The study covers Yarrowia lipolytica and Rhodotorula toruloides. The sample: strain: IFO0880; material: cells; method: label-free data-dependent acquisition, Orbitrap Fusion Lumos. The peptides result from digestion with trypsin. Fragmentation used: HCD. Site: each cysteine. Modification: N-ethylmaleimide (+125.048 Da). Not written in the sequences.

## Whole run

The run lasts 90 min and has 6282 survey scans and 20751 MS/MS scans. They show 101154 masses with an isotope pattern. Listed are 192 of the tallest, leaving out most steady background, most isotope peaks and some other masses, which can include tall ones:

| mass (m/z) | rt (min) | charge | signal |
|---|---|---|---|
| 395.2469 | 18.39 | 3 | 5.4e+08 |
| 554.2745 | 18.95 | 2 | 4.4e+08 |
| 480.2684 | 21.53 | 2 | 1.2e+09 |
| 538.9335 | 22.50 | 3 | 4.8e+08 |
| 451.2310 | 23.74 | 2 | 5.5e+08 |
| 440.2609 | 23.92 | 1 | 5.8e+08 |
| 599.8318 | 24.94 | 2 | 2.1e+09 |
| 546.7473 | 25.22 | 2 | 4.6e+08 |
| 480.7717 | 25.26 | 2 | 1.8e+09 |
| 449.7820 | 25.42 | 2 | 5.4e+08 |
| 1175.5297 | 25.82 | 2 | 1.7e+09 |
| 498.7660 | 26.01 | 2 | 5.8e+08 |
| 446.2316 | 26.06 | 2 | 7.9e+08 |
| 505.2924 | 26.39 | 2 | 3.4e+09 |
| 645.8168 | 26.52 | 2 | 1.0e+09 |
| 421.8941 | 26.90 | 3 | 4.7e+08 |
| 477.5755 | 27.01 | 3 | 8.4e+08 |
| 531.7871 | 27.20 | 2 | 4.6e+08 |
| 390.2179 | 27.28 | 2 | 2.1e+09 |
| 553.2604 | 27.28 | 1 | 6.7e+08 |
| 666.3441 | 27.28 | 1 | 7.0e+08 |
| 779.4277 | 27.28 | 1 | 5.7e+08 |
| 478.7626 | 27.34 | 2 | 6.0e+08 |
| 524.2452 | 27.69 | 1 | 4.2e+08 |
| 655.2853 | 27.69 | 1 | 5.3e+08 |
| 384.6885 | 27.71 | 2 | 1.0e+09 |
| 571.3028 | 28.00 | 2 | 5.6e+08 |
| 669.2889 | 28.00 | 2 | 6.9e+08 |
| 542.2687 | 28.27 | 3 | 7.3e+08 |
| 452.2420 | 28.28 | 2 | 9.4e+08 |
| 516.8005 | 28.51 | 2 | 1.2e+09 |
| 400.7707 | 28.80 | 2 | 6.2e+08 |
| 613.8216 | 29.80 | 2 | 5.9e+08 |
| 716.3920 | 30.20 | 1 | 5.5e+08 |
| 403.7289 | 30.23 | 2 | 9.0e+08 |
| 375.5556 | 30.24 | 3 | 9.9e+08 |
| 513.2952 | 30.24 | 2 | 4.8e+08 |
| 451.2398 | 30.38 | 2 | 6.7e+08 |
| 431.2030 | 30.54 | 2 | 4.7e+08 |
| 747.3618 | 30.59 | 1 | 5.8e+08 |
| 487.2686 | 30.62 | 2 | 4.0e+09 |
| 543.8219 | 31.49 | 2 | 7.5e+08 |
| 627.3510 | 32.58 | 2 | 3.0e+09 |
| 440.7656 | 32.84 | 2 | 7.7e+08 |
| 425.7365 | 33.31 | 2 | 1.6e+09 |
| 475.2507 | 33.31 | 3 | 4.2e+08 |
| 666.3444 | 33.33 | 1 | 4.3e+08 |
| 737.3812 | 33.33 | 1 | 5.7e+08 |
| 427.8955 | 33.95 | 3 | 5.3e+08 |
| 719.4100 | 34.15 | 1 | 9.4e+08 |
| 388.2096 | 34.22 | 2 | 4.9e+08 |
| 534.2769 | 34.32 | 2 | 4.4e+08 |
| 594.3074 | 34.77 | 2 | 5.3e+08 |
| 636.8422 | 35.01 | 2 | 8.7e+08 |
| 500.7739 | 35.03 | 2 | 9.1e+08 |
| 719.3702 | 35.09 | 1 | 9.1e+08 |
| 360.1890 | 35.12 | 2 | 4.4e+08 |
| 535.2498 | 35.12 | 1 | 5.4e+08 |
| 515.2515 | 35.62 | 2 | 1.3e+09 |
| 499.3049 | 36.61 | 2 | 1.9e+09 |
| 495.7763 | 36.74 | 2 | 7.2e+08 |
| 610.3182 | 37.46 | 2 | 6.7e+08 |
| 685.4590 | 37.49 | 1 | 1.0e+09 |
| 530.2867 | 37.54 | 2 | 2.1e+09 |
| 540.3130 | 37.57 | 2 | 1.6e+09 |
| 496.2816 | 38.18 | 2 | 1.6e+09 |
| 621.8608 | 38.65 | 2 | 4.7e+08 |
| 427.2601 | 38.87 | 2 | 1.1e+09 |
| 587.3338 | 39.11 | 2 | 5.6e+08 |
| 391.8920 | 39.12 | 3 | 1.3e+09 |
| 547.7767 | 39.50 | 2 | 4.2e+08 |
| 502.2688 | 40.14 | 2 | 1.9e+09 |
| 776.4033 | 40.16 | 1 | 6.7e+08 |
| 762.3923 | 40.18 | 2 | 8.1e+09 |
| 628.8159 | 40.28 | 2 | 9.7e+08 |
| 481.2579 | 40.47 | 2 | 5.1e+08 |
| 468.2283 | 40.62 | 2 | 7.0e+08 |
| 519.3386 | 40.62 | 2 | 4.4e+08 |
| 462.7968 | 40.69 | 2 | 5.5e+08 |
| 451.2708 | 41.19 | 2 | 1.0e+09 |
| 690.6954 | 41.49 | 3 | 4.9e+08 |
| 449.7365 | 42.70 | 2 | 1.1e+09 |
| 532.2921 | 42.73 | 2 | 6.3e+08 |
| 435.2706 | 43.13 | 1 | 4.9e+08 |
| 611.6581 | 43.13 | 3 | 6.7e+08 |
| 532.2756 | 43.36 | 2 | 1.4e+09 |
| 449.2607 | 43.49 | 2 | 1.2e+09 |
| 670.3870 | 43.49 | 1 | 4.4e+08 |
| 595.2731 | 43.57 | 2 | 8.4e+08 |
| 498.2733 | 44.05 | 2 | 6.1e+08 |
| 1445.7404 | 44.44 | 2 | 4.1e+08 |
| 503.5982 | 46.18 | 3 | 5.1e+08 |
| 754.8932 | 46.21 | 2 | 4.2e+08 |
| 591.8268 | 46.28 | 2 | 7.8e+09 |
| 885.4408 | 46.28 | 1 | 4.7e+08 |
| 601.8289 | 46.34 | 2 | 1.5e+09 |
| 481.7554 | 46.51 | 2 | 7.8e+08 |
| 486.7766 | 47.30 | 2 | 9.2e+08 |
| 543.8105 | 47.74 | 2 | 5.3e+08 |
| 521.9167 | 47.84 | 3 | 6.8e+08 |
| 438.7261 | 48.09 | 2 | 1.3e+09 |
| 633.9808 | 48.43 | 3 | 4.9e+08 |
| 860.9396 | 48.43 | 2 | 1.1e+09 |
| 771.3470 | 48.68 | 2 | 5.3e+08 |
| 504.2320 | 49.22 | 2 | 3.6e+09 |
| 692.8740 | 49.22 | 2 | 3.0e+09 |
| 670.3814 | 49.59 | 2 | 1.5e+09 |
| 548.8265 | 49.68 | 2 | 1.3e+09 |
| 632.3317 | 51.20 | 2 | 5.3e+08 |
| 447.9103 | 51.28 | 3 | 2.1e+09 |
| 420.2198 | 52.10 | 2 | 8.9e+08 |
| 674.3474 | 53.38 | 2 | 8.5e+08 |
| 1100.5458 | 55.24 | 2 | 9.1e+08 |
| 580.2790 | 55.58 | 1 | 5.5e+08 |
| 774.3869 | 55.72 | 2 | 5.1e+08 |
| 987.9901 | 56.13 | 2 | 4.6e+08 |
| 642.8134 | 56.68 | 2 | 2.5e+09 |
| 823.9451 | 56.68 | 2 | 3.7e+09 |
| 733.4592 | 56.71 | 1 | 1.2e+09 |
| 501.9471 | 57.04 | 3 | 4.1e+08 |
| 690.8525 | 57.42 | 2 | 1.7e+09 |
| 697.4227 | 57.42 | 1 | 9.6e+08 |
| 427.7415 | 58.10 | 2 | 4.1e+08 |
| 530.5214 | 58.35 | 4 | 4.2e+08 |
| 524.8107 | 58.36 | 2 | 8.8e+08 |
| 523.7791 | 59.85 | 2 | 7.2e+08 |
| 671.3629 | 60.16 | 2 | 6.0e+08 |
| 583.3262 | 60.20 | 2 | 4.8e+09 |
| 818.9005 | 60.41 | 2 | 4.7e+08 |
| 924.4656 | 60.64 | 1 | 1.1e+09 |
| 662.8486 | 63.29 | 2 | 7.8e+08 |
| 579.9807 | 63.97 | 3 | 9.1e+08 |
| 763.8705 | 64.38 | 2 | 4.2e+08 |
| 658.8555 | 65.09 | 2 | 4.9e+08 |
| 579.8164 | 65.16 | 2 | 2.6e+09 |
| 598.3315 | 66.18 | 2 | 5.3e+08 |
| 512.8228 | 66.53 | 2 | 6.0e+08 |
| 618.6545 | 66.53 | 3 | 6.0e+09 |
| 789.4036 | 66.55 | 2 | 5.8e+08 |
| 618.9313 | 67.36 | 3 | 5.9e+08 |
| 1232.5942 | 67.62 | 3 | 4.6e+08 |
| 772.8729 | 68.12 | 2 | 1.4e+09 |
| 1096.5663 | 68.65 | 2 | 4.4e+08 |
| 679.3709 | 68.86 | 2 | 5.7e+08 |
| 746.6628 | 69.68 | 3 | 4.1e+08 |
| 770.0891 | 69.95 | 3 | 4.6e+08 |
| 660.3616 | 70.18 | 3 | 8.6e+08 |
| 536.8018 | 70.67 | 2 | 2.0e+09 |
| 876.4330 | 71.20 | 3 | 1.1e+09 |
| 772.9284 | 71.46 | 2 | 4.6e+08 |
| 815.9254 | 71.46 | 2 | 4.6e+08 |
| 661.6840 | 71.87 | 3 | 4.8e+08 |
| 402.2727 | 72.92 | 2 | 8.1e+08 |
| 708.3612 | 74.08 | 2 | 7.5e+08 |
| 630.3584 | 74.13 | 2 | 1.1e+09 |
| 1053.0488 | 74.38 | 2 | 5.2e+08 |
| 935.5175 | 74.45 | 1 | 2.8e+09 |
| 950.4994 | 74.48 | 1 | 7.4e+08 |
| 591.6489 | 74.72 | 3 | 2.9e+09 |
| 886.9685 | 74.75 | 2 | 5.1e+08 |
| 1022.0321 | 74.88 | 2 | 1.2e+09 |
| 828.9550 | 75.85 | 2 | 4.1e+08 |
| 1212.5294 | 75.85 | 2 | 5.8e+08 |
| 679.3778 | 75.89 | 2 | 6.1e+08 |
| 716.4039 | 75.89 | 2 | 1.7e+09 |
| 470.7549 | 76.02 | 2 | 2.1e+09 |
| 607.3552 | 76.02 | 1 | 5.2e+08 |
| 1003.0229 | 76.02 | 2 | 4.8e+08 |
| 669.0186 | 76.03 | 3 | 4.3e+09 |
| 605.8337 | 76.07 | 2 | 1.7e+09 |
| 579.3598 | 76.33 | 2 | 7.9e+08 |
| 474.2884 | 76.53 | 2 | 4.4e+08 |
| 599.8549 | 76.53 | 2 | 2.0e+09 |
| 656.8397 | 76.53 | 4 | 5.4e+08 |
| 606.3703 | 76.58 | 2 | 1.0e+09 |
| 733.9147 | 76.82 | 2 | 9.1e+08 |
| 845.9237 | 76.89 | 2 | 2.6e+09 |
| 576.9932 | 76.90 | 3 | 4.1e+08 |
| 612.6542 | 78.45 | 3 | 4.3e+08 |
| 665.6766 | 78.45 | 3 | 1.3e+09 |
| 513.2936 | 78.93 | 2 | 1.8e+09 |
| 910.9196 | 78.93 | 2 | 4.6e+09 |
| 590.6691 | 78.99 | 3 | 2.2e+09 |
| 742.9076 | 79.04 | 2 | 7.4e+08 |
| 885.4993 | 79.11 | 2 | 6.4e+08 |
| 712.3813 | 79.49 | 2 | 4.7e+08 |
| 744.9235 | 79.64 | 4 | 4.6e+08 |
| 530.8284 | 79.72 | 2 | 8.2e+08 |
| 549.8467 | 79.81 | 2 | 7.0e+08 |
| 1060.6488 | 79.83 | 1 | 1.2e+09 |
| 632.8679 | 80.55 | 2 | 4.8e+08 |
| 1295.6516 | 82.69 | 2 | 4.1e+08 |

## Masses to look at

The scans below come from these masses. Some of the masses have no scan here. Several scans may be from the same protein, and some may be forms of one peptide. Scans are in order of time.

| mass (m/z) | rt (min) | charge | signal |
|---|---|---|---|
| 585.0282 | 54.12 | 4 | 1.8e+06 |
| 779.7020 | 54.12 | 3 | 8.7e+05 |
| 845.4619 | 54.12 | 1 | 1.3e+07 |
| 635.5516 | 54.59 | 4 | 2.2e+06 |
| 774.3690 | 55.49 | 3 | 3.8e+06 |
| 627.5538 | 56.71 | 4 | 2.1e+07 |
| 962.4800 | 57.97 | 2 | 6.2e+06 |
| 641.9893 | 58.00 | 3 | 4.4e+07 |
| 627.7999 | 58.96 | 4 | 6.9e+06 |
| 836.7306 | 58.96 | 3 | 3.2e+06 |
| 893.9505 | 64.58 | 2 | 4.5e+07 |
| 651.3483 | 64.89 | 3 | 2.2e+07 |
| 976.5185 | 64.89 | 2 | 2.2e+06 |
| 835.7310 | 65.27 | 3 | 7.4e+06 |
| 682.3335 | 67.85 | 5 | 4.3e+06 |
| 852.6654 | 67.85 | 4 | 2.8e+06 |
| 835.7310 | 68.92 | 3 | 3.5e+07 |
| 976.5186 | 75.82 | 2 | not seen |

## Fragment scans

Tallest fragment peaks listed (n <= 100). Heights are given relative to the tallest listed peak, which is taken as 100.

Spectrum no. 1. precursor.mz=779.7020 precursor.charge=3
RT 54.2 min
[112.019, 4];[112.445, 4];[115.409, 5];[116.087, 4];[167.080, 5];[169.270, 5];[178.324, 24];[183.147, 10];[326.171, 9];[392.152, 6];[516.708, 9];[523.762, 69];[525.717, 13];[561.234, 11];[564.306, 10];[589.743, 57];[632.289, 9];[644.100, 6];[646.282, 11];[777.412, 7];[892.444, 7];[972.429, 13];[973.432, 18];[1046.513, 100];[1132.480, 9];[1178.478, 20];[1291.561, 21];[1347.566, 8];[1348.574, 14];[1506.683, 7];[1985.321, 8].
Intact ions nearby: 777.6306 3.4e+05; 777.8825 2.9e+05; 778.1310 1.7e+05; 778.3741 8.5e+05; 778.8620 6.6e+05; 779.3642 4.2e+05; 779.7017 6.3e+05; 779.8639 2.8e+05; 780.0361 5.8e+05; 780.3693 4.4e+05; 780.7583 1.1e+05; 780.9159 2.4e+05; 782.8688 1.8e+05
Peaks accounted for: 564.31 (y5) | 777.41 (y7 +NV) | 892.44 (y8 +D) | 1046.51 (y10 +PG) | 523.76 (y10^2) | 525.72 (b8^2) | 561.23 (b9^2 +A) | 1178.48 (b10 +G) | 589.74 (b10^2) | 1291.56 (b11 +L) | 646.28 (b11^2) | 516.71 (b8-H2O^2)
What it could be:
* EM[+15.9949]HHEQLEAGLPGDNVGFNVK [low, 55%]
* EMH[+15.9949]HEQLEAGLPGDNVGFNVK [very low, 20%]
* EMHH[+15.9949]EQLEAGLPGDNVGFNVK [very low, 20%]

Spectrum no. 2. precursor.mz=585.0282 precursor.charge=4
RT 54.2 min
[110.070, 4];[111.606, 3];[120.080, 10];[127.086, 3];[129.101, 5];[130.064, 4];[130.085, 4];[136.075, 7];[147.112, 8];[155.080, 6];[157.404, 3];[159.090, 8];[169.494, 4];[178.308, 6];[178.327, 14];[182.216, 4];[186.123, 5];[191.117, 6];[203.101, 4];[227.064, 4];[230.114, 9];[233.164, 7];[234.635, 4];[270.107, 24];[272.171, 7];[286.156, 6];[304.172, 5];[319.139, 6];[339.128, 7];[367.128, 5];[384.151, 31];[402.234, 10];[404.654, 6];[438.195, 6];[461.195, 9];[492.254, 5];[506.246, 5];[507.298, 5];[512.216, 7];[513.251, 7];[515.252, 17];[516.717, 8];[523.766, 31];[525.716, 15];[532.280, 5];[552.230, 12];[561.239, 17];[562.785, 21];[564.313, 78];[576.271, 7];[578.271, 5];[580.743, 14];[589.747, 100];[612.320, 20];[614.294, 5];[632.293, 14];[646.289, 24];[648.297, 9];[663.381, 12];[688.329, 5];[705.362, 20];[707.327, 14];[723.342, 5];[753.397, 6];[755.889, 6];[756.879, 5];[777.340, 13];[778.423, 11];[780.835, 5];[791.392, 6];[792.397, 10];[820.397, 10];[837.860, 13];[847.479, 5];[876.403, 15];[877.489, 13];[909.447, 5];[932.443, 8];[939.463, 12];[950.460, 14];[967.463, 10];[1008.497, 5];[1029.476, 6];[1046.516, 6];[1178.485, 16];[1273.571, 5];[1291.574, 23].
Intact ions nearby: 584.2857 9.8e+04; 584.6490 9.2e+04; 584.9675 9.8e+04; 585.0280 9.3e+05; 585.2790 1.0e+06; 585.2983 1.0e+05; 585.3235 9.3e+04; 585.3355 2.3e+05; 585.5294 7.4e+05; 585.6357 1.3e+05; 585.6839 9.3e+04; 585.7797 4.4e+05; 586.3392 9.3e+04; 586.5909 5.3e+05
Peaks accounted for: 147.11 (y1 +K) | 507.30 (y4 +FNV) | 564.31 (y5 +G) | 663.38 (y6 +V) | 1046.52 (y10) | 523.77 (y10^2) | 404.65 (b6^2) | 270.11 (b6^3) | 461.20 (b7^2 +L) | 525.72 (b8^2 +E) | 561.24 (b9^2 +A) | 1178.49 (b10 +G) | 589.75 (b10^2) | 1291.57 (b11 +L) | 646.29 (b11^2) | 780.84 (b14^2 +PGD) | 837.86 (b15^2 +N) | 129.10 (y1-H2O) | 130.09 (y1-NH3) | 932.44 (y9-NH3) | 515.25 (y10-NH3^2) | 756.88 (y15-NH3^2) | 516.72 (b8-H2O^2) | 552.23 (b9-H2O^2) | 580.74 (b10-H2O^2) | 1273.57 (b11-H2O) | 127.09 (int. PG-CO) | 155.08 (int. PG) | 319.14 (int. GFN) | 384.15 (int. PGDN) | 110.07 (immonium H) | 120.08 (immonium F)
What it could be:
* EM[+15.9949]HHEQLEAGLPGDNVGFNVK [low, 55%]
* EMH[+15.9949]HEQLEAGLPGDNVGFNVK [very low, 20%]
* EMHH[+15.9949]EQLEAGLPGDNVGFNVK [very low, 20%]

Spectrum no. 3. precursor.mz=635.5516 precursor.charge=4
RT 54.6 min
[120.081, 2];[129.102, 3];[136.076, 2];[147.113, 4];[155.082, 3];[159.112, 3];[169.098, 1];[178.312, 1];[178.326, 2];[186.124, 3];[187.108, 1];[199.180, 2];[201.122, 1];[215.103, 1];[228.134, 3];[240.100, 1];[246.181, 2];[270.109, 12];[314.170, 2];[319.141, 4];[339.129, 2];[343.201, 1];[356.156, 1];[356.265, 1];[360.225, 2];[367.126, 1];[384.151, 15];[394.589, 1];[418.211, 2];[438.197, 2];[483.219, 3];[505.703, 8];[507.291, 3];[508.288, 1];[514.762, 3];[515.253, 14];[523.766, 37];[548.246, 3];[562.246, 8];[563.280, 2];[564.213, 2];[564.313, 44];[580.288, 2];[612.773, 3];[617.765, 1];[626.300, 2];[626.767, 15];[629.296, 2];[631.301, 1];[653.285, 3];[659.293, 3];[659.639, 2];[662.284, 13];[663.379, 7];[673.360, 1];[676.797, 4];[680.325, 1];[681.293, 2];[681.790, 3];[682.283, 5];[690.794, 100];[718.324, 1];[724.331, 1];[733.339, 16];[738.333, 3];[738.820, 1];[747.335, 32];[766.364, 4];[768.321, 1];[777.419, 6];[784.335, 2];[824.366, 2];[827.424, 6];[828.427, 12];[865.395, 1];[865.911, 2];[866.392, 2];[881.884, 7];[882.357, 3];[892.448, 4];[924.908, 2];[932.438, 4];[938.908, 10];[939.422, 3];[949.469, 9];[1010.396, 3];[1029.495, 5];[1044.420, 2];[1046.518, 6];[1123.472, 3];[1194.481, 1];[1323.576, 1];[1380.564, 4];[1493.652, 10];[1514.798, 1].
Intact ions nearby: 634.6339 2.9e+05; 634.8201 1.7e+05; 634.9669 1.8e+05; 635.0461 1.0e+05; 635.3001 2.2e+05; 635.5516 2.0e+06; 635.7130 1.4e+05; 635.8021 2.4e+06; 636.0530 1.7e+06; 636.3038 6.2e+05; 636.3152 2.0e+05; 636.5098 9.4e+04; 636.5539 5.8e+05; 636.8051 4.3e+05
Peaks accounted for: 147.11 (y1 +K) | 246.18 (y2 +V) | 360.23 (y3 +N) | 507.29 (y4 +F) | 564.31 (y5 +G) | 663.38 (y6 +V) | 777.42 (y7 +N) | 892.45 (y8 +D) | 949.47 (y9 +G) | 1046.52 (y10 +P) | 523.77 (y10^2) | 187.11 (b2 +SV) | 1010.40 (b8) | 505.70 (b8^2) | 1123.47 (b9 +L) | 562.25 (b9^2) | 626.77 (b10^2 +E) | 1323.58 (b11 +A) | 662.28 (b11^2) | 1380.56 (b12 +G) | 690.79 (b12^2) | 1493.65 (b13 +L) | 747.34 (b13^2) | 824.37 (b15^2 +PG) | 881.88 (b16^2 +D) | 938.91 (b17^2 +N) | 659.29 (b18^3 +V) | 129.10 (y1-H2O) | 343.20 (y3-NH3) | 932.44 (y9-NH3) | 1029.50 (y10-NH3) | 514.76 (y10-H2O^2) | 515.25 (y10-NH3^2) | 169.10 (b2-H2O) | 617.77 (b10-H2O^2) | 653.29 (b11-H2O^2) | 681.79 (b12-H2O^2) | 682.28 (b12-NH3^2) | 738.33 (b13-H2O^2) | 738.82 (b13-NH3^2) | 159.11 (a2) | 631.30 (parent-NH3^4) | 155.08 (int. PG) | 270.11 (int. PGD) | 314.17 (int. LEA) | 319.14 (int. GFN) | 384.15 (int. PGDN) | 483.22 (int. PGDNV) | 120.08 (immonium F)
What it could be:
* SVEM[+15.9949]H[+15.9949]HEQLEAGLPGDNVGFNVK [very low, 30%]
* SVEM[+15.9949]HH[+15.9949]EQLEAGLPGDNVGFNVK [very low, 30%]
* SVEMH[+15.9949]H[+15.9949]EQLEAGLPGDNVGFNVK [very low, 10%]

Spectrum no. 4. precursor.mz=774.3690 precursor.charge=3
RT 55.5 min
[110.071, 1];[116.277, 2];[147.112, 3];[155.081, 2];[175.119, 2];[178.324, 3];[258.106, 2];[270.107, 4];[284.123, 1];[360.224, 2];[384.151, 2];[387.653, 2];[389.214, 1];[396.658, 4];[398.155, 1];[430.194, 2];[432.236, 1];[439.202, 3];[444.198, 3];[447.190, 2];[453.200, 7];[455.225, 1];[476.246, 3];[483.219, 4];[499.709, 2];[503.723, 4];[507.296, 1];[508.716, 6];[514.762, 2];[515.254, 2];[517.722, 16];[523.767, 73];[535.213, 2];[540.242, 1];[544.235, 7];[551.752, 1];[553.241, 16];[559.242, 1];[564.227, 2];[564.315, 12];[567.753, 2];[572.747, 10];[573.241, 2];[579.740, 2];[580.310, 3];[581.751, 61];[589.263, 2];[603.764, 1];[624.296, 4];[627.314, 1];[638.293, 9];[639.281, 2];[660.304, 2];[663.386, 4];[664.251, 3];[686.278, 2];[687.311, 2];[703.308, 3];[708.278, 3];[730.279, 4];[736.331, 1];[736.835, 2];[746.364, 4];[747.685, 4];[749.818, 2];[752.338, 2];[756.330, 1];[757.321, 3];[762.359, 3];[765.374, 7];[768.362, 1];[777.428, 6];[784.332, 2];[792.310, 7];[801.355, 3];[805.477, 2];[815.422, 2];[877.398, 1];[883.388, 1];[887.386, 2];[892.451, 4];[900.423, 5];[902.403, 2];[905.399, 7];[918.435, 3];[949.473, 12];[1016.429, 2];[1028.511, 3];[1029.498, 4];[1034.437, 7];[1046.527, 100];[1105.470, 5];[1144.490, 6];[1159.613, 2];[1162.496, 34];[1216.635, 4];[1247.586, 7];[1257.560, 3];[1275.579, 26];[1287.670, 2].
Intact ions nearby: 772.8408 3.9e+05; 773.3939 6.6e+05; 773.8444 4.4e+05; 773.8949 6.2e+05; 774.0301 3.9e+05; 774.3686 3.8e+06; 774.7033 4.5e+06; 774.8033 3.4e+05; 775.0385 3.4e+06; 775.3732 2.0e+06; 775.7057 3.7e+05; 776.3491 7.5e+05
Peaks accounted for: 147.11 (y1 +K) | 360.22 (y3 +NV) | 507.30 (y4 +F) | 564.32 (y5 +G) | 663.39 (y6 +V) | 777.43 (y7 +N) | 389.21 (y7^2) | 892.45 (y8 +D) | 949.47 (y9 +G) | 1046.53 (y10 +P) | 523.77 (y10^2) | 1159.61 (y11 +L) | 580.31 (y11^2) | 1216.64 (y12 +G) | 1287.67 (y13 +A) | 535.21 (b4) | 664.25 (b5 +E) | 792.31 (b6 +Q) | 396.66 (b6^2) | 905.40 (b7 +L) | 453.20 (b7^2) | 1034.44 (b8 +E) | 517.72 (b8^2) | 1105.47 (b9 +A) | 553.24 (b9^2) | 1162.50 (b10 +G) | 581.75 (b10^2) | 1275.58 (b11 +L) | 638.29 (b11^2) | 1028.51 (y10-H2O) | 1029.50 (y10-NH3) | 514.76 (y10-H2O^2) | 515.25 (y10-NH3^2) | 387.65 (b6-H2O^2) | 887.39 (b7-H2O) | 444.20 (b7-H2O^2) | 1016.43 (b8-H2O) | 508.72 (b8-H2O^2) | 544.24 (b9-H2O^2) | 1144.49 (b10-H2O) | 572.75 (b10-H2O^2) | 573.24 (b10-NH3^2) | 1257.56 (b11-H2O) | 877.40 (a7) | 1247.59 (a11) | 768.36 (parent-H2O^3) | 155.08 (int. PG) | 258.11 (int. EQ) | 270.11 (int. PGD) | 384.15 (int. PGDN) | 483.22 (int. PGDNV) | 540.24 (int. PGDNVG) | 110.07 (immonium H)
What it could be:
* EMHHEQLEAGLPGDNVGFNVK [high, 99%]

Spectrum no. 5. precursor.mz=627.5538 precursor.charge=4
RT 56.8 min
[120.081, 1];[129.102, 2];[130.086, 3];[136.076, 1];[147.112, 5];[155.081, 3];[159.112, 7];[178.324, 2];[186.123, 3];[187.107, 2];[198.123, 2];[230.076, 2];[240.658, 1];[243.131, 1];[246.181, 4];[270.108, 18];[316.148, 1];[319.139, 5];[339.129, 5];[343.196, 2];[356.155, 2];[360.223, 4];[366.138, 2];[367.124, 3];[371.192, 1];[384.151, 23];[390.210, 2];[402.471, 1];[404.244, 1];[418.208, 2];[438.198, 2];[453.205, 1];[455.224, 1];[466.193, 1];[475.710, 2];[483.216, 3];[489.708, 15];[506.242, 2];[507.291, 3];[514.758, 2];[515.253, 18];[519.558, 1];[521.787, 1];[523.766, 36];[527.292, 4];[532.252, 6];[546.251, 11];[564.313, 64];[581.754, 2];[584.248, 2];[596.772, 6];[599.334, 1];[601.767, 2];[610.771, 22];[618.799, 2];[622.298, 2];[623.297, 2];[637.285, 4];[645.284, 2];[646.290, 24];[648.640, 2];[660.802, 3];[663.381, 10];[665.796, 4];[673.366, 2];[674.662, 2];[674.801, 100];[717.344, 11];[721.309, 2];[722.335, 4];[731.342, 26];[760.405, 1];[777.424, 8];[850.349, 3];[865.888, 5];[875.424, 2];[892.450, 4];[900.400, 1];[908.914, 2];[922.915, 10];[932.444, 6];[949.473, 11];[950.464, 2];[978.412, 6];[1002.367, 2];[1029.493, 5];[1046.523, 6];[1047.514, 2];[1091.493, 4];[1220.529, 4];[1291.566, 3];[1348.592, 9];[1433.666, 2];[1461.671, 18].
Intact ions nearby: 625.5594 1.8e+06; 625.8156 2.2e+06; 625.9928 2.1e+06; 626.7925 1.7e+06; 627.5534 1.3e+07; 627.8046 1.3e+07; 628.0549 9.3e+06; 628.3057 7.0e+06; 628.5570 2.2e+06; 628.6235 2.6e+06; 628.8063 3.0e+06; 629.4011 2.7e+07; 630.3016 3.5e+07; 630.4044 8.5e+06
Relative to scan 4, this peptide measures about 186.10 Da heavier. The peaks in common include scan 4's y4, y5, y6, y7, y8, y9, y10 and y10^2. Shifted by that mass, divided by the ion's charge: that scan's b4 to 721.31 (b6 here), b5 to 850.35 (b7 here), b6 to 978.41 (b8 here), b6^2 to 489.71 (b8^2 here), b7 to 1091.49 (b9 here).
Peaks accounted for: 147.11 (y1 +K) | 246.18 (y2 +V) | 360.22 (y3 +N) | 507.29 (y4 +F) | 564.31 (y5 +G) | 663.38 (y6 +V) | 777.42 (y7 +N) | 892.45 (y8 +D) | 949.47 (y9 +G) | 1046.52 (y10 +P) | 523.77 (y10^2) | 187.11 (b2 +SV) | 316.15 (b3 +E) | 584.25 (b5 +MH) | 721.31 (b6 +H) | 850.35 (b7 +E) | 978.41 (b8 +Q) | 489.71 (b8^2) | 1091.49 (b9 +L) | 546.25 (b9^2) | 1220.53 (b10 +E) | 610.77 (b10^2) | 1291.57 (b11 +A) | 646.29 (b11^2) | 1348.59 (b12 +G) | 674.80 (b12^2) | 1461.67 (b13 +L) | 731.34 (b13^2) | 865.89 (b16^2 +PGD) | 922.92 (b17^2 +N) | 648.64 (b18^3 +V) | 129.10 (y1-H2O) | 130.09 (y1-NH3) | 343.20 (y3-NH3) | 875.42 (y8-NH3) | 932.44 (y9-NH3) | 1029.49 (y10-NH3) | 514.76 (y10-H2O^2) | 515.25 (y10-NH3^2) | 601.77 (b10-H2O^2) | 637.29 (b11-H2O^2) | 665.80 (b12-H2O^2) | 722.34 (b13-H2O^2) | 159.11 (a2) | 623.30 (parent-NH3^4) | 155.08 (int. PG) | 230.08 (int. DN) | 270.11 (int. PGD) | 319.14 (int. GFN) | 371.19 (int. EQL) | 384.15 (int. PGDN) | 418.21 (int. NVGF) | 483.22 (int. PGDNV) | 120.08 (immonium F)
What it could be:
* SVEMHHEQLEAGLPGDNVGFNVK [high, 99%]

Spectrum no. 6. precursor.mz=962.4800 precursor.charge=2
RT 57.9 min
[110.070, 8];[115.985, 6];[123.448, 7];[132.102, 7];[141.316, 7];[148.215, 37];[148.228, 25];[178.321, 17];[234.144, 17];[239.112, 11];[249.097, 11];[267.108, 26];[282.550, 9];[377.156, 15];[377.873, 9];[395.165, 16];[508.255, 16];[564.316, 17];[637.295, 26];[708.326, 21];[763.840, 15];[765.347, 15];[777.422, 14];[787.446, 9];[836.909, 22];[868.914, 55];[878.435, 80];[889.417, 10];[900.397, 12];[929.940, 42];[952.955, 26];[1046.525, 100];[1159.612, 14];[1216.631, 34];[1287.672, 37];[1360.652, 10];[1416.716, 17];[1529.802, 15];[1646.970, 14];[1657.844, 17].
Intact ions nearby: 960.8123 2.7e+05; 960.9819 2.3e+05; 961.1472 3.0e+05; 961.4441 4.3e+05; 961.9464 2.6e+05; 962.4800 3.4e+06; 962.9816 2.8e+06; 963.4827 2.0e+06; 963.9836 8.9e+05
Relative to scan 4, the neutral mass is about 397.14 Da lighter. Shared peaks include that scan's y5, y7, y10, y11, y12 and y13. Shifted by that mass: scan 4's b5 to 267.11 (b2 here), b6 to 395.17 (b3 here), b7 to 508.26 (b4 here), b8 to 637.30 (b5 here), b9 to 708.33 (b6 here).
Peaks accounted for: 564.32 (y5) | 777.42 (y7 +NV) | 1046.53 (y10 +PGD) | 1159.61 (y11 +L) | 1216.63 (y12 +G) | 1287.67 (y13 +A) | 1416.72 (y14 +E) | 1529.80 (y15 +L) | 1657.84 (y16 +Q) | 267.11 (b2 +HE) | 395.17 (b3 +Q) | 508.26 (b4 +L) | 637.30 (b5 +E) | 708.33 (b6 +A) | 765.35 (b7 +G) | 878.44 (b8 +L) | 1360.65 (b13) | 889.42 (b17^2) | 249.10 (b2-H2O) | 377.16 (b3-H2O) | 239.11 (a2) | 110.07 (immonium H)
What it could be:
* HEQLEAGLPGDNVGFNVK [high, 99%]

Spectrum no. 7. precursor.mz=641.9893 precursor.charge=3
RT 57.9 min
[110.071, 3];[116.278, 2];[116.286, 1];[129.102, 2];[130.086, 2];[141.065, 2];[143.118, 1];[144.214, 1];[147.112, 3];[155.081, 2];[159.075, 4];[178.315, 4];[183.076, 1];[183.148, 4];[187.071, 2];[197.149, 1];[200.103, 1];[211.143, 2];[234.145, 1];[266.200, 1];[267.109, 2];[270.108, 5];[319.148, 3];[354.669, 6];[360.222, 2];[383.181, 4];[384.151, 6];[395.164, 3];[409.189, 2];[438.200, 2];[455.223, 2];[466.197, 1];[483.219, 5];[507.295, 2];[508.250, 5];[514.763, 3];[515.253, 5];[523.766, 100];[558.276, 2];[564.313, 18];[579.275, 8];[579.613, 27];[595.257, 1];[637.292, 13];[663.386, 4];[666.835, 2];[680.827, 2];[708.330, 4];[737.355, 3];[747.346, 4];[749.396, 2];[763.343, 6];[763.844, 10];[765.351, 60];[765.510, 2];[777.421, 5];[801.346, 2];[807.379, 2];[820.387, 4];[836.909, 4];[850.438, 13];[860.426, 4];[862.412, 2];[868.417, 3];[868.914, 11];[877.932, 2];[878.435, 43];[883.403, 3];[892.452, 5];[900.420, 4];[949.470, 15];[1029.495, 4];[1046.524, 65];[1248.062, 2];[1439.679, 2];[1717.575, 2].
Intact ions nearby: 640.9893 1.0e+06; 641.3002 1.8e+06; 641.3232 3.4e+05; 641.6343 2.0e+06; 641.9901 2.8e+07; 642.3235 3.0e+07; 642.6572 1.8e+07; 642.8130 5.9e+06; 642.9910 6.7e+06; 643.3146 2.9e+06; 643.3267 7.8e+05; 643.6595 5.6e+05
The same neutral mass as scan 6, in a different charge state and at about the same time. The peaks in common include scan 6's b4, b5, b6, b7, b8, y5, y7 and y10.
Peaks accounted for: 147.11 (y1 +K) | 360.22 (y3 +NV) | 507.30 (y4 +F) | 564.31 (y5 +G) | 663.39 (y6 +V) | 777.42 (y7 +N) | 892.45 (y8 +D) | 949.47 (y9 +G) | 1046.52 (y10 +P) | 523.77 (y10^2) | 267.11 (b2 +HE) | 395.16 (b3 +Q) | 508.25 (b4 +L) | 637.29 (b5 +E) | 319.15 (b5^2) | 708.33 (b6 +A) | 354.67 (b6^2) | 765.35 (b7 +G) | 383.18 (b7^2) | 878.44 (b8 +L) | 680.83 (b13^2) | 129.10 (y1-H2O) | 130.09 (y1-NH3) | 1029.50 (y10-NH3) | 514.76 (y10-H2O^2) | 515.25 (y10-NH3^2) | 747.35 (b7-H2O) | 860.43 (b8-H2O) | 737.36 (a7) | 850.44 (a8) | 155.08 (int. PG) | 183.15 (int. LP-CO) | 211.14 (int. LP) | 270.11 (int. PGD) | 384.15 (int. PGDN) | 483.22 (int. PGDNV) | 110.07 (immonium H)
What it could be:
* HEQLEAGLPGDNVGFNVK [high, 99%]

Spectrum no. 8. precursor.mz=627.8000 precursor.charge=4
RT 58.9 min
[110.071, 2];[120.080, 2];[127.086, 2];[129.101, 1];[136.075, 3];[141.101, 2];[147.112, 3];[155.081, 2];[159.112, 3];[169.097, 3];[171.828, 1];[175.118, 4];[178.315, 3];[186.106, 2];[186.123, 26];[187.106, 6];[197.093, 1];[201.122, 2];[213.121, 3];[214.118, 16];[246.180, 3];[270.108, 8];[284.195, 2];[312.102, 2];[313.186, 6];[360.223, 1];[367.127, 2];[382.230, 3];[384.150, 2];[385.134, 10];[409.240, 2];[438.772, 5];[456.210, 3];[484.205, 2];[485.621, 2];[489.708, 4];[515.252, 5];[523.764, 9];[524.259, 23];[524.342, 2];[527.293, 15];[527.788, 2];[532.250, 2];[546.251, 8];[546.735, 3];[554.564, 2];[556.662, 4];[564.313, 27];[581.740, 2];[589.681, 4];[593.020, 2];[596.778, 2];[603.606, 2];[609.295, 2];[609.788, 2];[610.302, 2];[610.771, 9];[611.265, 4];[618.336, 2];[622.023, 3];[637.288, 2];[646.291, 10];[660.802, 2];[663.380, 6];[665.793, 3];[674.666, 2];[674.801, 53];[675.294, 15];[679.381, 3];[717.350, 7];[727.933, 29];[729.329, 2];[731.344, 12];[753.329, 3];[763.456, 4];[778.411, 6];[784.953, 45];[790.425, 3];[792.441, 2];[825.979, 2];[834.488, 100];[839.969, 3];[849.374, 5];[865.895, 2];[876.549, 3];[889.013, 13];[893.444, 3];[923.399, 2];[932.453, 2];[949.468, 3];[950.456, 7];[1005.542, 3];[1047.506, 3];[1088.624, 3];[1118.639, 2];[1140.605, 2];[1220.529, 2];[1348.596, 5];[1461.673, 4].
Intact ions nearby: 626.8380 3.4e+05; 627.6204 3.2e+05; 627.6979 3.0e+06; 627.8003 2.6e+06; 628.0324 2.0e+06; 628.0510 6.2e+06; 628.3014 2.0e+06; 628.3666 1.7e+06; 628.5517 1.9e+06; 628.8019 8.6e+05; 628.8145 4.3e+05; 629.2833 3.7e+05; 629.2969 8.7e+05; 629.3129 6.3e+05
Compared with scan 5, the neutral mass is about 0.98 Da heavier. Shared peaks include that scan's b13, b13^2, b16^2, y1, y2, y3, y5 and y6. Shifted by that mass, divided by the ion's charge: that scan's b17^2 to 923.40, y7 to 778.41, y8 to 893.44, y9 to 950.46, y10 to 1047.51.
Peaks accounted for: 147.11 (y1 +K) | 246.18 (y2 +V) | 360.22 (y3 +N) | 564.31 (y5 +GF) | 663.38 (y6 +V) | 778.41 (y7 +N[+0.9840]) | 893.44 (y8 +D) | 950.46 (y9 +G) | 1047.51 (y10 +P) | 524.26 (y10^2) | 187.11 (b2 +SV) | 489.71 (b8^2) | 546.25 (b9^2 +L) | 1220.53 (b10 +E) | 610.77 (b10^2) | 646.29 (b11^2 +A) | 1348.60 (b12 +G) | 674.80 (b12^2) | 1461.67 (b13 +L) | 731.34 (b13^2) | 865.90 (b16^2 +PGD) | 923.40 (b17^2 +N[+0.9840]) | 129.10 (y1-H2O) | 932.45 (y9-H2O) | 515.25 (y10-H2O^2) | 169.10 (b2-H2O) | 637.29 (b11-H2O^2) | 665.79 (b12-H2O^2) | 159.11 (a2) | 270.11 (int. PGD) | 385.13 (int. PGDN[+0.9840]) | 484.21 (int. PGDN[+0.9840]V) | 110.07 (immonium H) | 120.08 (immonium F)
What it could be:
* SVEMHHEQLEAGLPGDN[+0.9840]VGFNVK [high, 99%]

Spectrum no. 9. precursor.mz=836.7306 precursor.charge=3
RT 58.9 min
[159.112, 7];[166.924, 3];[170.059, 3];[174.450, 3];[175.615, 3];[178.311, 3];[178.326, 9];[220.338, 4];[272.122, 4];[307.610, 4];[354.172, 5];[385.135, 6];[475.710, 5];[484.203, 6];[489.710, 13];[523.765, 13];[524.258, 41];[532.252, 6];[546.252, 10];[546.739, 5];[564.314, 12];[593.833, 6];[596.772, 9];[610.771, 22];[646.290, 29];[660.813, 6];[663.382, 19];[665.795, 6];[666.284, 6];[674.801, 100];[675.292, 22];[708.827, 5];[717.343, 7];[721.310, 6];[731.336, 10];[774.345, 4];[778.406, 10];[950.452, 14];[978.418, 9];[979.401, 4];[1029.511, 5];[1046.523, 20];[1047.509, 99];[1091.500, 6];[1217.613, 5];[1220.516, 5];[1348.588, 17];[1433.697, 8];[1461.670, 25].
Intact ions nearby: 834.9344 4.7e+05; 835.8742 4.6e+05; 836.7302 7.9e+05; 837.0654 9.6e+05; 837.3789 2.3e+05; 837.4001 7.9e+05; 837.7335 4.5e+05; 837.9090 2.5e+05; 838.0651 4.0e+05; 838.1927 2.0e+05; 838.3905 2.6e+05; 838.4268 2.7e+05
Same neutral mass as scan 8, in a different charge state and at about the same time. Recurring here: scan 8's b13, b13^2, y5, y6, y7, y9, y10 and y10^2.
Peaks accounted for: 564.31 (y5) | 663.38 (y6 +V) | 778.41 (y7 +N[+0.9840]) | 950.45 (y9 +GD) | 1047.51 (y10 +P) | 524.26 (y10^2) | 1217.61 (y12 +GL) | 721.31 (b6) | 978.42 (b8 +EQ) | 489.71 (b8^2) | 1091.50 (b9 +L) | 546.25 (b9^2) | 1220.52 (b10 +E) | 610.77 (b10^2) | 646.29 (b11^2 +A) | 1348.59 (b12 +G) | 674.80 (b12^2) | 1461.67 (b13 +L) | 731.34 (b13^2) | 1029.51 (y10-H2O) | 665.80 (b12-H2O^2) | 666.28 (b12-NH3^2) | 159.11 (a2) | 272.12 (int. N[+0.9840]VG) | 385.14 (int. PGDN[+0.9840]) | 484.20 (int. PGDN[+0.9840]V)
What it could be:
* SVEMHHEQLEAGLPGDN[+0.9840]VGFNVK [high, 99%]

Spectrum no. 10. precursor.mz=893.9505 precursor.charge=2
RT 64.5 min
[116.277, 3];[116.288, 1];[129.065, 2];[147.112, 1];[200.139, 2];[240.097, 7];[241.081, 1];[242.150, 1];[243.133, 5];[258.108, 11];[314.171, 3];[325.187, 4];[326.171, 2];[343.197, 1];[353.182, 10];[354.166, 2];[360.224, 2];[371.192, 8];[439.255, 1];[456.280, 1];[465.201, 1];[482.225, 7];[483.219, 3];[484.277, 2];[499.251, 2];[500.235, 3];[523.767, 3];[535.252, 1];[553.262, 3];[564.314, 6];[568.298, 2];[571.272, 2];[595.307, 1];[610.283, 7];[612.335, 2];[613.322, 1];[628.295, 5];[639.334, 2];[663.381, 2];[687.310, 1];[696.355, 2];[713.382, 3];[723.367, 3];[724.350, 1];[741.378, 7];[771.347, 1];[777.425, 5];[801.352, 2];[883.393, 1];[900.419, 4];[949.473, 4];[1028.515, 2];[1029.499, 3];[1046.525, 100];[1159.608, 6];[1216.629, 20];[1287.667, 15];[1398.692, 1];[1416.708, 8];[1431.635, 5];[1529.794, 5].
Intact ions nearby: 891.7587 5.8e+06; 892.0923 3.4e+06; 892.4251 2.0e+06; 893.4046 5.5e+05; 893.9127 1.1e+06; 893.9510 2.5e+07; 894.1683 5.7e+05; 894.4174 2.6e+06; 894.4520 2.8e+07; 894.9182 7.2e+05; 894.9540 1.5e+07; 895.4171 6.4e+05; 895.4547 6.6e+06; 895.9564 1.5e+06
Compared with scan 6, the neutral mass is about 137.06 Da lighter. Recurring here: that scan's y5, y7, y10, y11, y12, y13, y14 and y15. Shifted by that mass: scan 6's b3 to 258.11 (b2 here), b4 to 371.19 (b3 here), b5 to 500.24 (b4 here), b6 to 571.27 (b5 here), b7 to 628.30 (b6 here).
Peaks accounted for: 147.11 (y1 +K) | 360.22 (y3 +NV) | 564.31 (y5 +GF) | 663.38 (y6 +V) | 777.43 (y7 +N) | 949.47 (y9 +GD) | 1046.53 (y10 +P) | 523.77 (y10^2) | 1159.61 (y11 +L) | 1216.63 (y12 +G) | 1287.67 (y13 +A) | 1416.71 (y14 +E) | 1529.79 (y15 +L) | 258.11 (b2 +EQ) | 371.19 (b3 +L) | 500.24 (b4 +E) | 571.27 (b5 +A) | 628.30 (b6 +G) | 741.38 (b7 +L) | 1028.52 (y10-H2O) | 1029.50 (y10-NH3) | 1398.69 (y14-H2O) | 240.10 (b2-H2O) | 241.08 (b2-NH3) | 353.18 (b3-H2O) | 354.17 (b3-NH3) | 482.23 (b4-H2O) | 553.26 (b5-H2O) | 610.28 (b6-H2O) | 723.37 (b7-H2O) | 724.35 (b7-NH3) | 343.20 (a3) | 713.38 (a7) | 129.07 (int. AG) | 242.15 (int. QL) | 243.13 (int. LE) | 314.17 (int. LEA) | 325.19 (int. GLPG) | 483.22 (int. PGDNV)
What it could be:
* EQLEAGLPGDNVGFNVK [high, 99%]

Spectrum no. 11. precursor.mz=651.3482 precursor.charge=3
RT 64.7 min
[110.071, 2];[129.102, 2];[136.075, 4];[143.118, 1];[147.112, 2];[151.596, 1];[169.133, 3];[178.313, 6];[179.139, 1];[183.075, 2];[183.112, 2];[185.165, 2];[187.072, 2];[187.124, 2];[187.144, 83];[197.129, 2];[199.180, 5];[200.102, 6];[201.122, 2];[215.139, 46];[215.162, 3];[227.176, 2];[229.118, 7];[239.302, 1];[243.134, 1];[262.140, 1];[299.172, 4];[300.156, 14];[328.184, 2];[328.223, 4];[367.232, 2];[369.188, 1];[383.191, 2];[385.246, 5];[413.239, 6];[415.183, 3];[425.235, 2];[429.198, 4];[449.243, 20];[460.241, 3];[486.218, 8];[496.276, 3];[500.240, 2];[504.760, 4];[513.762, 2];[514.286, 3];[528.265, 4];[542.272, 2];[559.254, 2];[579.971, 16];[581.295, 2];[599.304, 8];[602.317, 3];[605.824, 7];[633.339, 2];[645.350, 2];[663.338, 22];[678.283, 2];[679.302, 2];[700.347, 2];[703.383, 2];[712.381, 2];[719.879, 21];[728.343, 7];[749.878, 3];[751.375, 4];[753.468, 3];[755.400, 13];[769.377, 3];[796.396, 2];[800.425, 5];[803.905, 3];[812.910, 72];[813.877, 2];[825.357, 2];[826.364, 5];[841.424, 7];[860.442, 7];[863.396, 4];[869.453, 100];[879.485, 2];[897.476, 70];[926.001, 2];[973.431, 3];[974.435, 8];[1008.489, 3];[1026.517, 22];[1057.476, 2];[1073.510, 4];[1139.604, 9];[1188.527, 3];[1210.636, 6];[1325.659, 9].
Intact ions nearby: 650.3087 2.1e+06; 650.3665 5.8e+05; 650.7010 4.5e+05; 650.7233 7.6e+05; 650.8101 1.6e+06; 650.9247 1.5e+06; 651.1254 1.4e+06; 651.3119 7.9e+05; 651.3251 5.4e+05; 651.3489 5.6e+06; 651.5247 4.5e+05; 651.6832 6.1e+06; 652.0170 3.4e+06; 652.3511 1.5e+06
Peaks accounted for: 147.11 (y1 +K) | 262.14 (y2 +D) | 460.24 (y4 +PT) | 800.43 (y7 +PSR) | 897.48 (y8 +P) | 449.24 (y8^2) | 1026.52 (y9 +E) | 513.76 (y9^2) | 1139.60 (y10 +I) | 1210.64 (y11 +A) | 605.82 (y11^2) | 1325.66 (y12 +D) | 663.34 (y12^2) | 719.88 (y13^2 +I) | 755.40 (y14^2 +A) | 812.91 (y15^2 +D) | 869.45 (y16^2 +L) | 579.97 (y16^3) | 926.00 (y17^2 +L) | 215.14 (b2 +TL) | 328.22 (b3 +L) | 514.29 (b5 +DA) | 129.10 (y1-H2O) | 504.76 (y9-H2O^2) | 803.91 (y15-H2O^2) | 860.44 (y16-H2O^2) | 197.13 (b2-H2O) | 425.24 (b4-H2O) | 496.28 (b5-H2O) | 187.14 (a2) | 645.35 (parent-H2O^3) | 187.07 (int. DA) | 199.18 (int. LL-CO) | 201.12 (int. LD-CO) | 227.18 (int. LL) | 229.12 (int. LD) | 243.13 (int. IE) | 300.16 (int. LDA) | 413.24 (int. LLDA) | 415.18 (int. DAID) | 429.20 (int. DAIE)
What it could be:
* TLLDAIDAIEPPSRPTDK [high, 99%]

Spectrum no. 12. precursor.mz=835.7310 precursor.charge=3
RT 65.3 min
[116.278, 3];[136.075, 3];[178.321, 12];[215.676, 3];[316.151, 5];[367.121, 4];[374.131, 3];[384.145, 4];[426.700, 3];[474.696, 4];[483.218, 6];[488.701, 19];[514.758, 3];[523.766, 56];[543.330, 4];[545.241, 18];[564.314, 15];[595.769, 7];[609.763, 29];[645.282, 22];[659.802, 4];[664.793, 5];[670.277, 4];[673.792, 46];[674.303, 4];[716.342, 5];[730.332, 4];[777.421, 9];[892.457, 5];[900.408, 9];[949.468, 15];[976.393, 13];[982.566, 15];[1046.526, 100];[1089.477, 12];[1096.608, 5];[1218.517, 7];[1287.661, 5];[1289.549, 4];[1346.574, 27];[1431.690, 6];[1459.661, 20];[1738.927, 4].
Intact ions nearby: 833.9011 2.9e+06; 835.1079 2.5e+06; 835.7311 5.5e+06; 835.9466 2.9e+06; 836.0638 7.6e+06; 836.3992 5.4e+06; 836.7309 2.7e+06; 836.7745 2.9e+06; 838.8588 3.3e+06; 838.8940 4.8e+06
Against scan 5, the neutral mass is about 2.01 Da lighter. The peaks in common include scan 5's b3, y5, y7, y8, y9, y10 and y10^2. Moved by the same mass, divided by the ion's charge: scan 5's b8 to 976.39, b8^2 to 488.70, b9 to 1089.48, b9^2 to 545.24, b10 to 1218.52.
Peaks accounted for: 564.31 (y5) | 777.42 (y7 +NV) | 892.46 (y8 +D) | 949.47 (y9 +G) | 1046.53 (y10 +P) | 523.77 (y10^2) | 1287.66 (y13 +AGL) | 316.15 (b3 +SVE) | 976.39 (b8) | 488.70 (b8^2) | 1089.48 (b9 +L) | 545.24 (b9^2) | 1218.52 (b10 +E) | 609.76 (b10^2) | 1289.55 (b11 +A) | 645.28 (b11^2) | 1346.57 (b12 +G) | 673.79 (b12^2) | 1459.66 (b13 +L) | 730.33 (b13^2) | 514.76 (y10-H2O^2) | 664.79 (b12-H2O^2) | 483.22 (int. PGDNV)
What it could be:
* SVEM[+15.9949]HHE[-18.0106]QLEAGLPGDNVGFNVK [low, 50%]
* SVEMH[+15.9949]HE[-18.0106]QLEAGLPGDNVGFNVK [very low, 15%]
* SVEMHH[+15.9949]E[-18.0106]QLEAGLPGDNVGFNVK [very low, 15%]

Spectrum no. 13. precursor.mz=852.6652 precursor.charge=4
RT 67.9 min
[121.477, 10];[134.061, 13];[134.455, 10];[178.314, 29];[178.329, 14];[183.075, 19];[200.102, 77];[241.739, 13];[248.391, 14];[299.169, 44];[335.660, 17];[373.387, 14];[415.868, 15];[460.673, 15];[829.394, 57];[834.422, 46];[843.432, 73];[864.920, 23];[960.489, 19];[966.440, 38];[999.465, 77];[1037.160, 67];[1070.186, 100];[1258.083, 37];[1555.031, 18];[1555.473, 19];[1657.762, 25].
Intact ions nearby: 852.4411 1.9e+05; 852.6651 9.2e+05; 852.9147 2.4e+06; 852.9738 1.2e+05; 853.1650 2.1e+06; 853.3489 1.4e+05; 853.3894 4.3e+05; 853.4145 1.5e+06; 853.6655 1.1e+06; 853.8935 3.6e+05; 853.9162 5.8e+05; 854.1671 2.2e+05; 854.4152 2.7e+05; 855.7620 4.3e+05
Peaks accounted for: 1657.76 (y13) | 829.39 (y13^2) | 864.92 (y14^2 +A) | 1258.08 (y22^2) | 966.44 (y25^3 +MNH) | 999.47 (y26^3 +V) | 1037.16 (y27^3 +I) | 1070.19 (y28^3 +V) | 200.10 (b2 +AQ) | 299.17 (b3 +V) | 183.08 (b2-NH3)
What it could be:
* AQVIVMNHPGQIGNGYAPVLDCHTAHIACK [low, 60%]

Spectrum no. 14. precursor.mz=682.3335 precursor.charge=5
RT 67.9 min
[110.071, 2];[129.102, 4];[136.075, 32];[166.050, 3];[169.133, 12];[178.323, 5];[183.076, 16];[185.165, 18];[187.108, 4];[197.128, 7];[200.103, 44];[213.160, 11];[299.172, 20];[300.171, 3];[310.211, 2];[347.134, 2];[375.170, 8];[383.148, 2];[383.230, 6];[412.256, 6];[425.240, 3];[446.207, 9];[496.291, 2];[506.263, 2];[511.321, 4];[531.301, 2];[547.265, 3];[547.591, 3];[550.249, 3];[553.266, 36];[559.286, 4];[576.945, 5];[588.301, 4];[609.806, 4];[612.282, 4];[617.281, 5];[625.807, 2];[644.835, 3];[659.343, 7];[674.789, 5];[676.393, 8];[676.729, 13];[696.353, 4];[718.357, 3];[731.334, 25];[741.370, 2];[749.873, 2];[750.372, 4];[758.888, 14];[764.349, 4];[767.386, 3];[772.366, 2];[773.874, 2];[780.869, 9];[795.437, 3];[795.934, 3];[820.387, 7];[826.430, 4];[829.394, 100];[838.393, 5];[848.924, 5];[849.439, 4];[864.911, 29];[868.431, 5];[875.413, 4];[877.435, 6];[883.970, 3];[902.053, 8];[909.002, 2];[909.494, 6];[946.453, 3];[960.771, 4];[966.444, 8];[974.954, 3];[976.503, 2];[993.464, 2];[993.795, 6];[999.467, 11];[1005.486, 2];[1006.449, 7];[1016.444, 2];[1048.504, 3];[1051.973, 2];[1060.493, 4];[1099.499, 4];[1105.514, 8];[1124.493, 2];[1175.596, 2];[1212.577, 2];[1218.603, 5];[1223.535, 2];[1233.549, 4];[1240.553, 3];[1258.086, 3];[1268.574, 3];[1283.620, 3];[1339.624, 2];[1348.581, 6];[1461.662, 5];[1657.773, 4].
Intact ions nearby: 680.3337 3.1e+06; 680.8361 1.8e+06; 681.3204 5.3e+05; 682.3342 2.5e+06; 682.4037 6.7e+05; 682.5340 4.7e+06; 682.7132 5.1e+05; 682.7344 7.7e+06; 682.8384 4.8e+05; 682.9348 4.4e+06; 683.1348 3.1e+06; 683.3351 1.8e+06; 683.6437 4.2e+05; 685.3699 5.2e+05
Peaks accounted for: 375.17 (y2 +CK) | 446.21 (y3 +A) | 559.29 (y4 +I) | 696.35 (y5 +H) | 767.39 (y6 +A) | 868.43 (y7 +T) | 1005.49 (y8 +H) | 1233.55 (y9 +C) | 617.28 (y9^2) | 1348.58 (y10 +D) | 674.79 (y10^2) | 1461.66 (y11 +L) | 731.33 (y11^2) | 780.87 (y12^2 +V) | 1657.77 (y13 +P) | 829.39 (y13^2) | 553.27 (y13^3) | 864.91 (y14^2 +A) | 576.95 (y14^3) | 946.45 (y15^2 +Y) | 974.95 (y16^2 +G) | 1060.49 (y18^2 +GN) | 1258.09 (y22^2) | 966.44 (y25^3 +MNH) | 999.47 (y26^3 +V) | 200.10 (b2 +AQ) | 299.17 (b3 +V) | 412.26 (b4 +I) | 511.32 (b5 +V) | 1175.60 (b11) | 588.30 (b11^2) | 644.84 (b12^2 +I) | 758.89 (b15^2 +GNG) | 129.10 (y1-H2O) | 772.37 (y12-NH3^2) | 820.39 (y13-H2O^2) | 1051.97 (y18-NH3^2) | 183.08 (b2-NH3) | 749.87 (b15-H2O^2) | 169.13 (int. PV-CO) | 185.17 (int. VI-CO) | 197.13 (int. PV) | 213.16 (int. VI) | 310.21 (int. PVL) | 383.15 (int. MNH) | 425.24 (int. PVLD) | 110.07 (immonium H) | 136.08 (immonium Y) | 750.37 (b15-H2O^2 M+1)
What it could be:
* AQVIVMNHPGQIGNGYAPVLDCHTAHIACK [high, 99%]

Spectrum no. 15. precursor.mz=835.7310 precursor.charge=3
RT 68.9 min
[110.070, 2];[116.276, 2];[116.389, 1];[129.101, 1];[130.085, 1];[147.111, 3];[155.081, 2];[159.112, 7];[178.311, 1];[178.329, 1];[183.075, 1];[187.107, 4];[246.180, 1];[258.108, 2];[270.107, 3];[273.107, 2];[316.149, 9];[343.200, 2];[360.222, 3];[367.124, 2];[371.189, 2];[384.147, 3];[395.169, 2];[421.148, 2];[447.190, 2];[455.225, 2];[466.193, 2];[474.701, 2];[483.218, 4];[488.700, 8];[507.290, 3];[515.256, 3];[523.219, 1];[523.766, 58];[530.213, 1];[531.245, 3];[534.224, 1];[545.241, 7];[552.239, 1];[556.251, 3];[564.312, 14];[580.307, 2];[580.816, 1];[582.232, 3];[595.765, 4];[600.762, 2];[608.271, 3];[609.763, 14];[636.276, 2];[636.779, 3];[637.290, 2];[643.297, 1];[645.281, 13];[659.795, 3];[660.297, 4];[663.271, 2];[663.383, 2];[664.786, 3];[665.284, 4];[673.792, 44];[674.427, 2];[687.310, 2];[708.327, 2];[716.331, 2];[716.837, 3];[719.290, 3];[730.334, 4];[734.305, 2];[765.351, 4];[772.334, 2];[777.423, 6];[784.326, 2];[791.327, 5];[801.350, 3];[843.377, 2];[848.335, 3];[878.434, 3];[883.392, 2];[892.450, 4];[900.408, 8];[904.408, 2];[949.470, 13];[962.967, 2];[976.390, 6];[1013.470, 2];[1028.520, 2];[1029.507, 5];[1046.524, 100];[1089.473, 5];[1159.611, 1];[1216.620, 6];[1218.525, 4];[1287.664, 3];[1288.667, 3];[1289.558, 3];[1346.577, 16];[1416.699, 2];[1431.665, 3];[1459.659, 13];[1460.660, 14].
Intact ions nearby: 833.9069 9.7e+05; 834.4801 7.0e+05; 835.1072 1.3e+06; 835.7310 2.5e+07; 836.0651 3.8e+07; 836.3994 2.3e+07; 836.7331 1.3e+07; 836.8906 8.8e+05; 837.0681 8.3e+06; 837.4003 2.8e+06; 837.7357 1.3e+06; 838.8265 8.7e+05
Against scan 5, the neutral mass is about 2.01 Da lighter. The peaks in common include scan 5's y4, y5, y6, y7, y8, y9, y10 and y10^2. Moved by the same mass, divided by the ion's charge: scan 5's b7 to 848.34, b8 to 976.39, b8^2 to 488.70, b9 to 1089.47, b9^2 to 545.24.
Peaks accounted for: 147.11 (y1 +K) | 246.18 (y2 +V) | 360.22 (y3 +N) | 507.29 (y4 +F) | 564.31 (y5 +G) | 663.38 (y6 +V) | 777.42 (y7 +N) | 892.45 (y8 +D) | 949.47 (y9 +G) | 1046.52 (y10 +P) | 523.77 (y10^2) | 1159.61 (y11 +L) | 580.31 (y11^2) | 1216.62 (y12 +G) | 1287.66 (y13 +A) | 1416.70 (y14 +E) | 187.11 (b2 +SV) | 316.15 (b3 +E) | 848.34 (b7) | 976.39 (b8 +Q) | 488.70 (b8^2) | 1089.47 (b9 +L) | 545.24 (b9^2) | 1218.53 (b10 +E) | 609.76 (b10^2) | 1289.56 (b11 +A) | 645.28 (b11^2) | 1346.58 (b12 +G) | 673.79 (b12^2) | 1459.66 (b13 +L) | 730.33 (b13^2) | 129.10 (y1-H2O) | 130.09 (y1-NH3) | 343.20 (y3-NH3) | 1028.52 (y10-H2O) | 515.26 (y10-NH3^2) | 582.23 (b5-H2O) | 719.29 (b6-H2O) | 600.76 (b10-H2O^2) | 636.28 (b11-H2O^2) | 664.79 (b12-H2O^2) | 665.28 (b12-NH3^2) | 159.11 (a2) | 1431.67 (a13) | 155.08 (int. PG) | 258.11 (int. EAG) | 270.11 (int. PGD) | 371.19 (int. QLE) | 384.15 (int. PGDN) | 483.22 (int. PGDNV) | 110.07 (immonium H) | 636.78 (b11-H2O^2 M+1) | 1288.67 (y13 M+1) | 1460.66 (b13 M+1)
What it could be:
* SVEM[+15.9949]HHE[-18.0106]QLEAGLPGDNVGFNVK [low, 55%]
* SVE[-18.0106]M[+15.9949]HHEQLEAGLPGDNVGFNVK [very low, 15%]

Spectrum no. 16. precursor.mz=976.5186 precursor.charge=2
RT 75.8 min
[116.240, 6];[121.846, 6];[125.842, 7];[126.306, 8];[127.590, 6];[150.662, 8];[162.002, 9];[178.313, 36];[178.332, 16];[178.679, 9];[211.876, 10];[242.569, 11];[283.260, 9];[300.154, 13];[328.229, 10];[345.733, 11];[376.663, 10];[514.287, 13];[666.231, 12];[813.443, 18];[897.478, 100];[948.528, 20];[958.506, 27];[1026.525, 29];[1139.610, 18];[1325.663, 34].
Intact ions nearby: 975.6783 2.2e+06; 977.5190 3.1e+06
Same neutral mass as scan 11, at another charge, but 11 min later. The peaks in common include scan 11's b3, b5, y8, y9, y10 and y12.
Peaks accounted for: 897.48 (y8) | 1026.53 (y9 +E) | 1139.61 (y10 +I) | 1325.66 (y12 +DA) | 328.23 (b3 +TLL) | 514.29 (b5 +DA) | 813.44 (b8 +IDA) | 300.15 (int. LDA)
What it could be:
* TLLDAIDAIEPPSRPTDK [fairly high, 90%]

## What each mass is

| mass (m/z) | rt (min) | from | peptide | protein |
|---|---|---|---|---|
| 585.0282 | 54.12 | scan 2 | EM[+15.9949]HHEQLEAGLPGDNVGFNVK (site uncertain) | Elongation factor 1-alpha (A0A2T0AH02) |
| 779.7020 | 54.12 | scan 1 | EM[+15.9949]HHEQLEAGLPGDNVGFNVK (site uncertain) | Elongation factor 1-alpha (A0A2T0AH02) |
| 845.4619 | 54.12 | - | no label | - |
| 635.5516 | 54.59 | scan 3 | SVEM[+15.9949]H[+15.9949]HEQLEAGLPGDNVGFNVK (only a guess) | Elongation factor 1-alpha (A0A2T0AH02), if the peptide is right |
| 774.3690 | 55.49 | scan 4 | EMHHEQLEAGLPGDNVGFNVK | Elongation factor 1-alpha (A0A2T0AH02) |
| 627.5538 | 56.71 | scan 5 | SVEMHHEQLEAGLPGDNVGFNVK | Elongation factor 1-alpha (A0A2T0AH02) |
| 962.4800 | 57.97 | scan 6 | HEQLEAGLPGDNVGFNVK | Elongation factor 1-alpha (A0A2T0AH02) |
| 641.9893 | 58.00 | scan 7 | HEQLEAGLPGDNVGFNVK | Elongation factor 1-alpha (A0A2T0AH02) |
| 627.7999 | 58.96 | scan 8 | SVEMHHEQLEAGLPGDN[+0.9840]VGFNVK | Elongation factor 1-alpha (A0A2T0AH02) |
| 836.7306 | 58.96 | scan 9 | SVEMHHEQLEAGLPGDN[+0.9840]VGFNVK | Elongation factor 1-alpha (A0A2T0AH02) |
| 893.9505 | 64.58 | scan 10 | EQLEAGLPGDNVGFNVK | Elongation factor 1-alpha (A0A2T0AH02) |
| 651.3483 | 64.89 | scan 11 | TLLDAIDAIEPPSRPTDK | Elongation factor 1-alpha (A0A2T0AH02) |
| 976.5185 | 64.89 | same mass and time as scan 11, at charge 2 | TLLDAIDAIEPPSRPTDK | Elongation factor 1-alpha (A0A2T0AH02) |
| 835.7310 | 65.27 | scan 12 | SVEM[+15.9949]HHE[-18.0106]QLEAGLPGDNVGFNVK (uncertain) | Elongation factor 1-alpha (A0A2T0AH02), if the peptide is right |
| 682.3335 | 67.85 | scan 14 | AQVIVMNHPGQIGNGYAPVLDCHTAHIACK | Elongation factor 1-alpha (A0A2T0AH02) |
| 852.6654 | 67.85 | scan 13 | AQVIVMNHPGQIGNGYAPVLDCHTAHIACK (uncertain) | Elongation factor 1-alpha (A0A2T0AH02), if the peptide is right |
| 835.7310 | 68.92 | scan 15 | SVEM[+15.9949]HHE[-18.0106]QLEAGLPGDNVGFNVK (uncertain) | Elongation factor 1-alpha (A0A2T0AH02), if the peptide is right |
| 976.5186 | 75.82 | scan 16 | TLLDAIDAIEPPSRPTDK | Elongation factor 1-alpha (A0A2T0AH02) |

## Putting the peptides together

- Scans 1, 2, 4, 5, 6, 7, 8, 9, 10, 11, 14 and 16: 6 peptides of Elongation factor 1-alpha (AAT19DRAFT_12693, A0A2T0AH02). These scans cover residues 225-242, 289-311 and 340-369 of its 461 residues. Scans 3, 12, 13 and 15 may belong here too.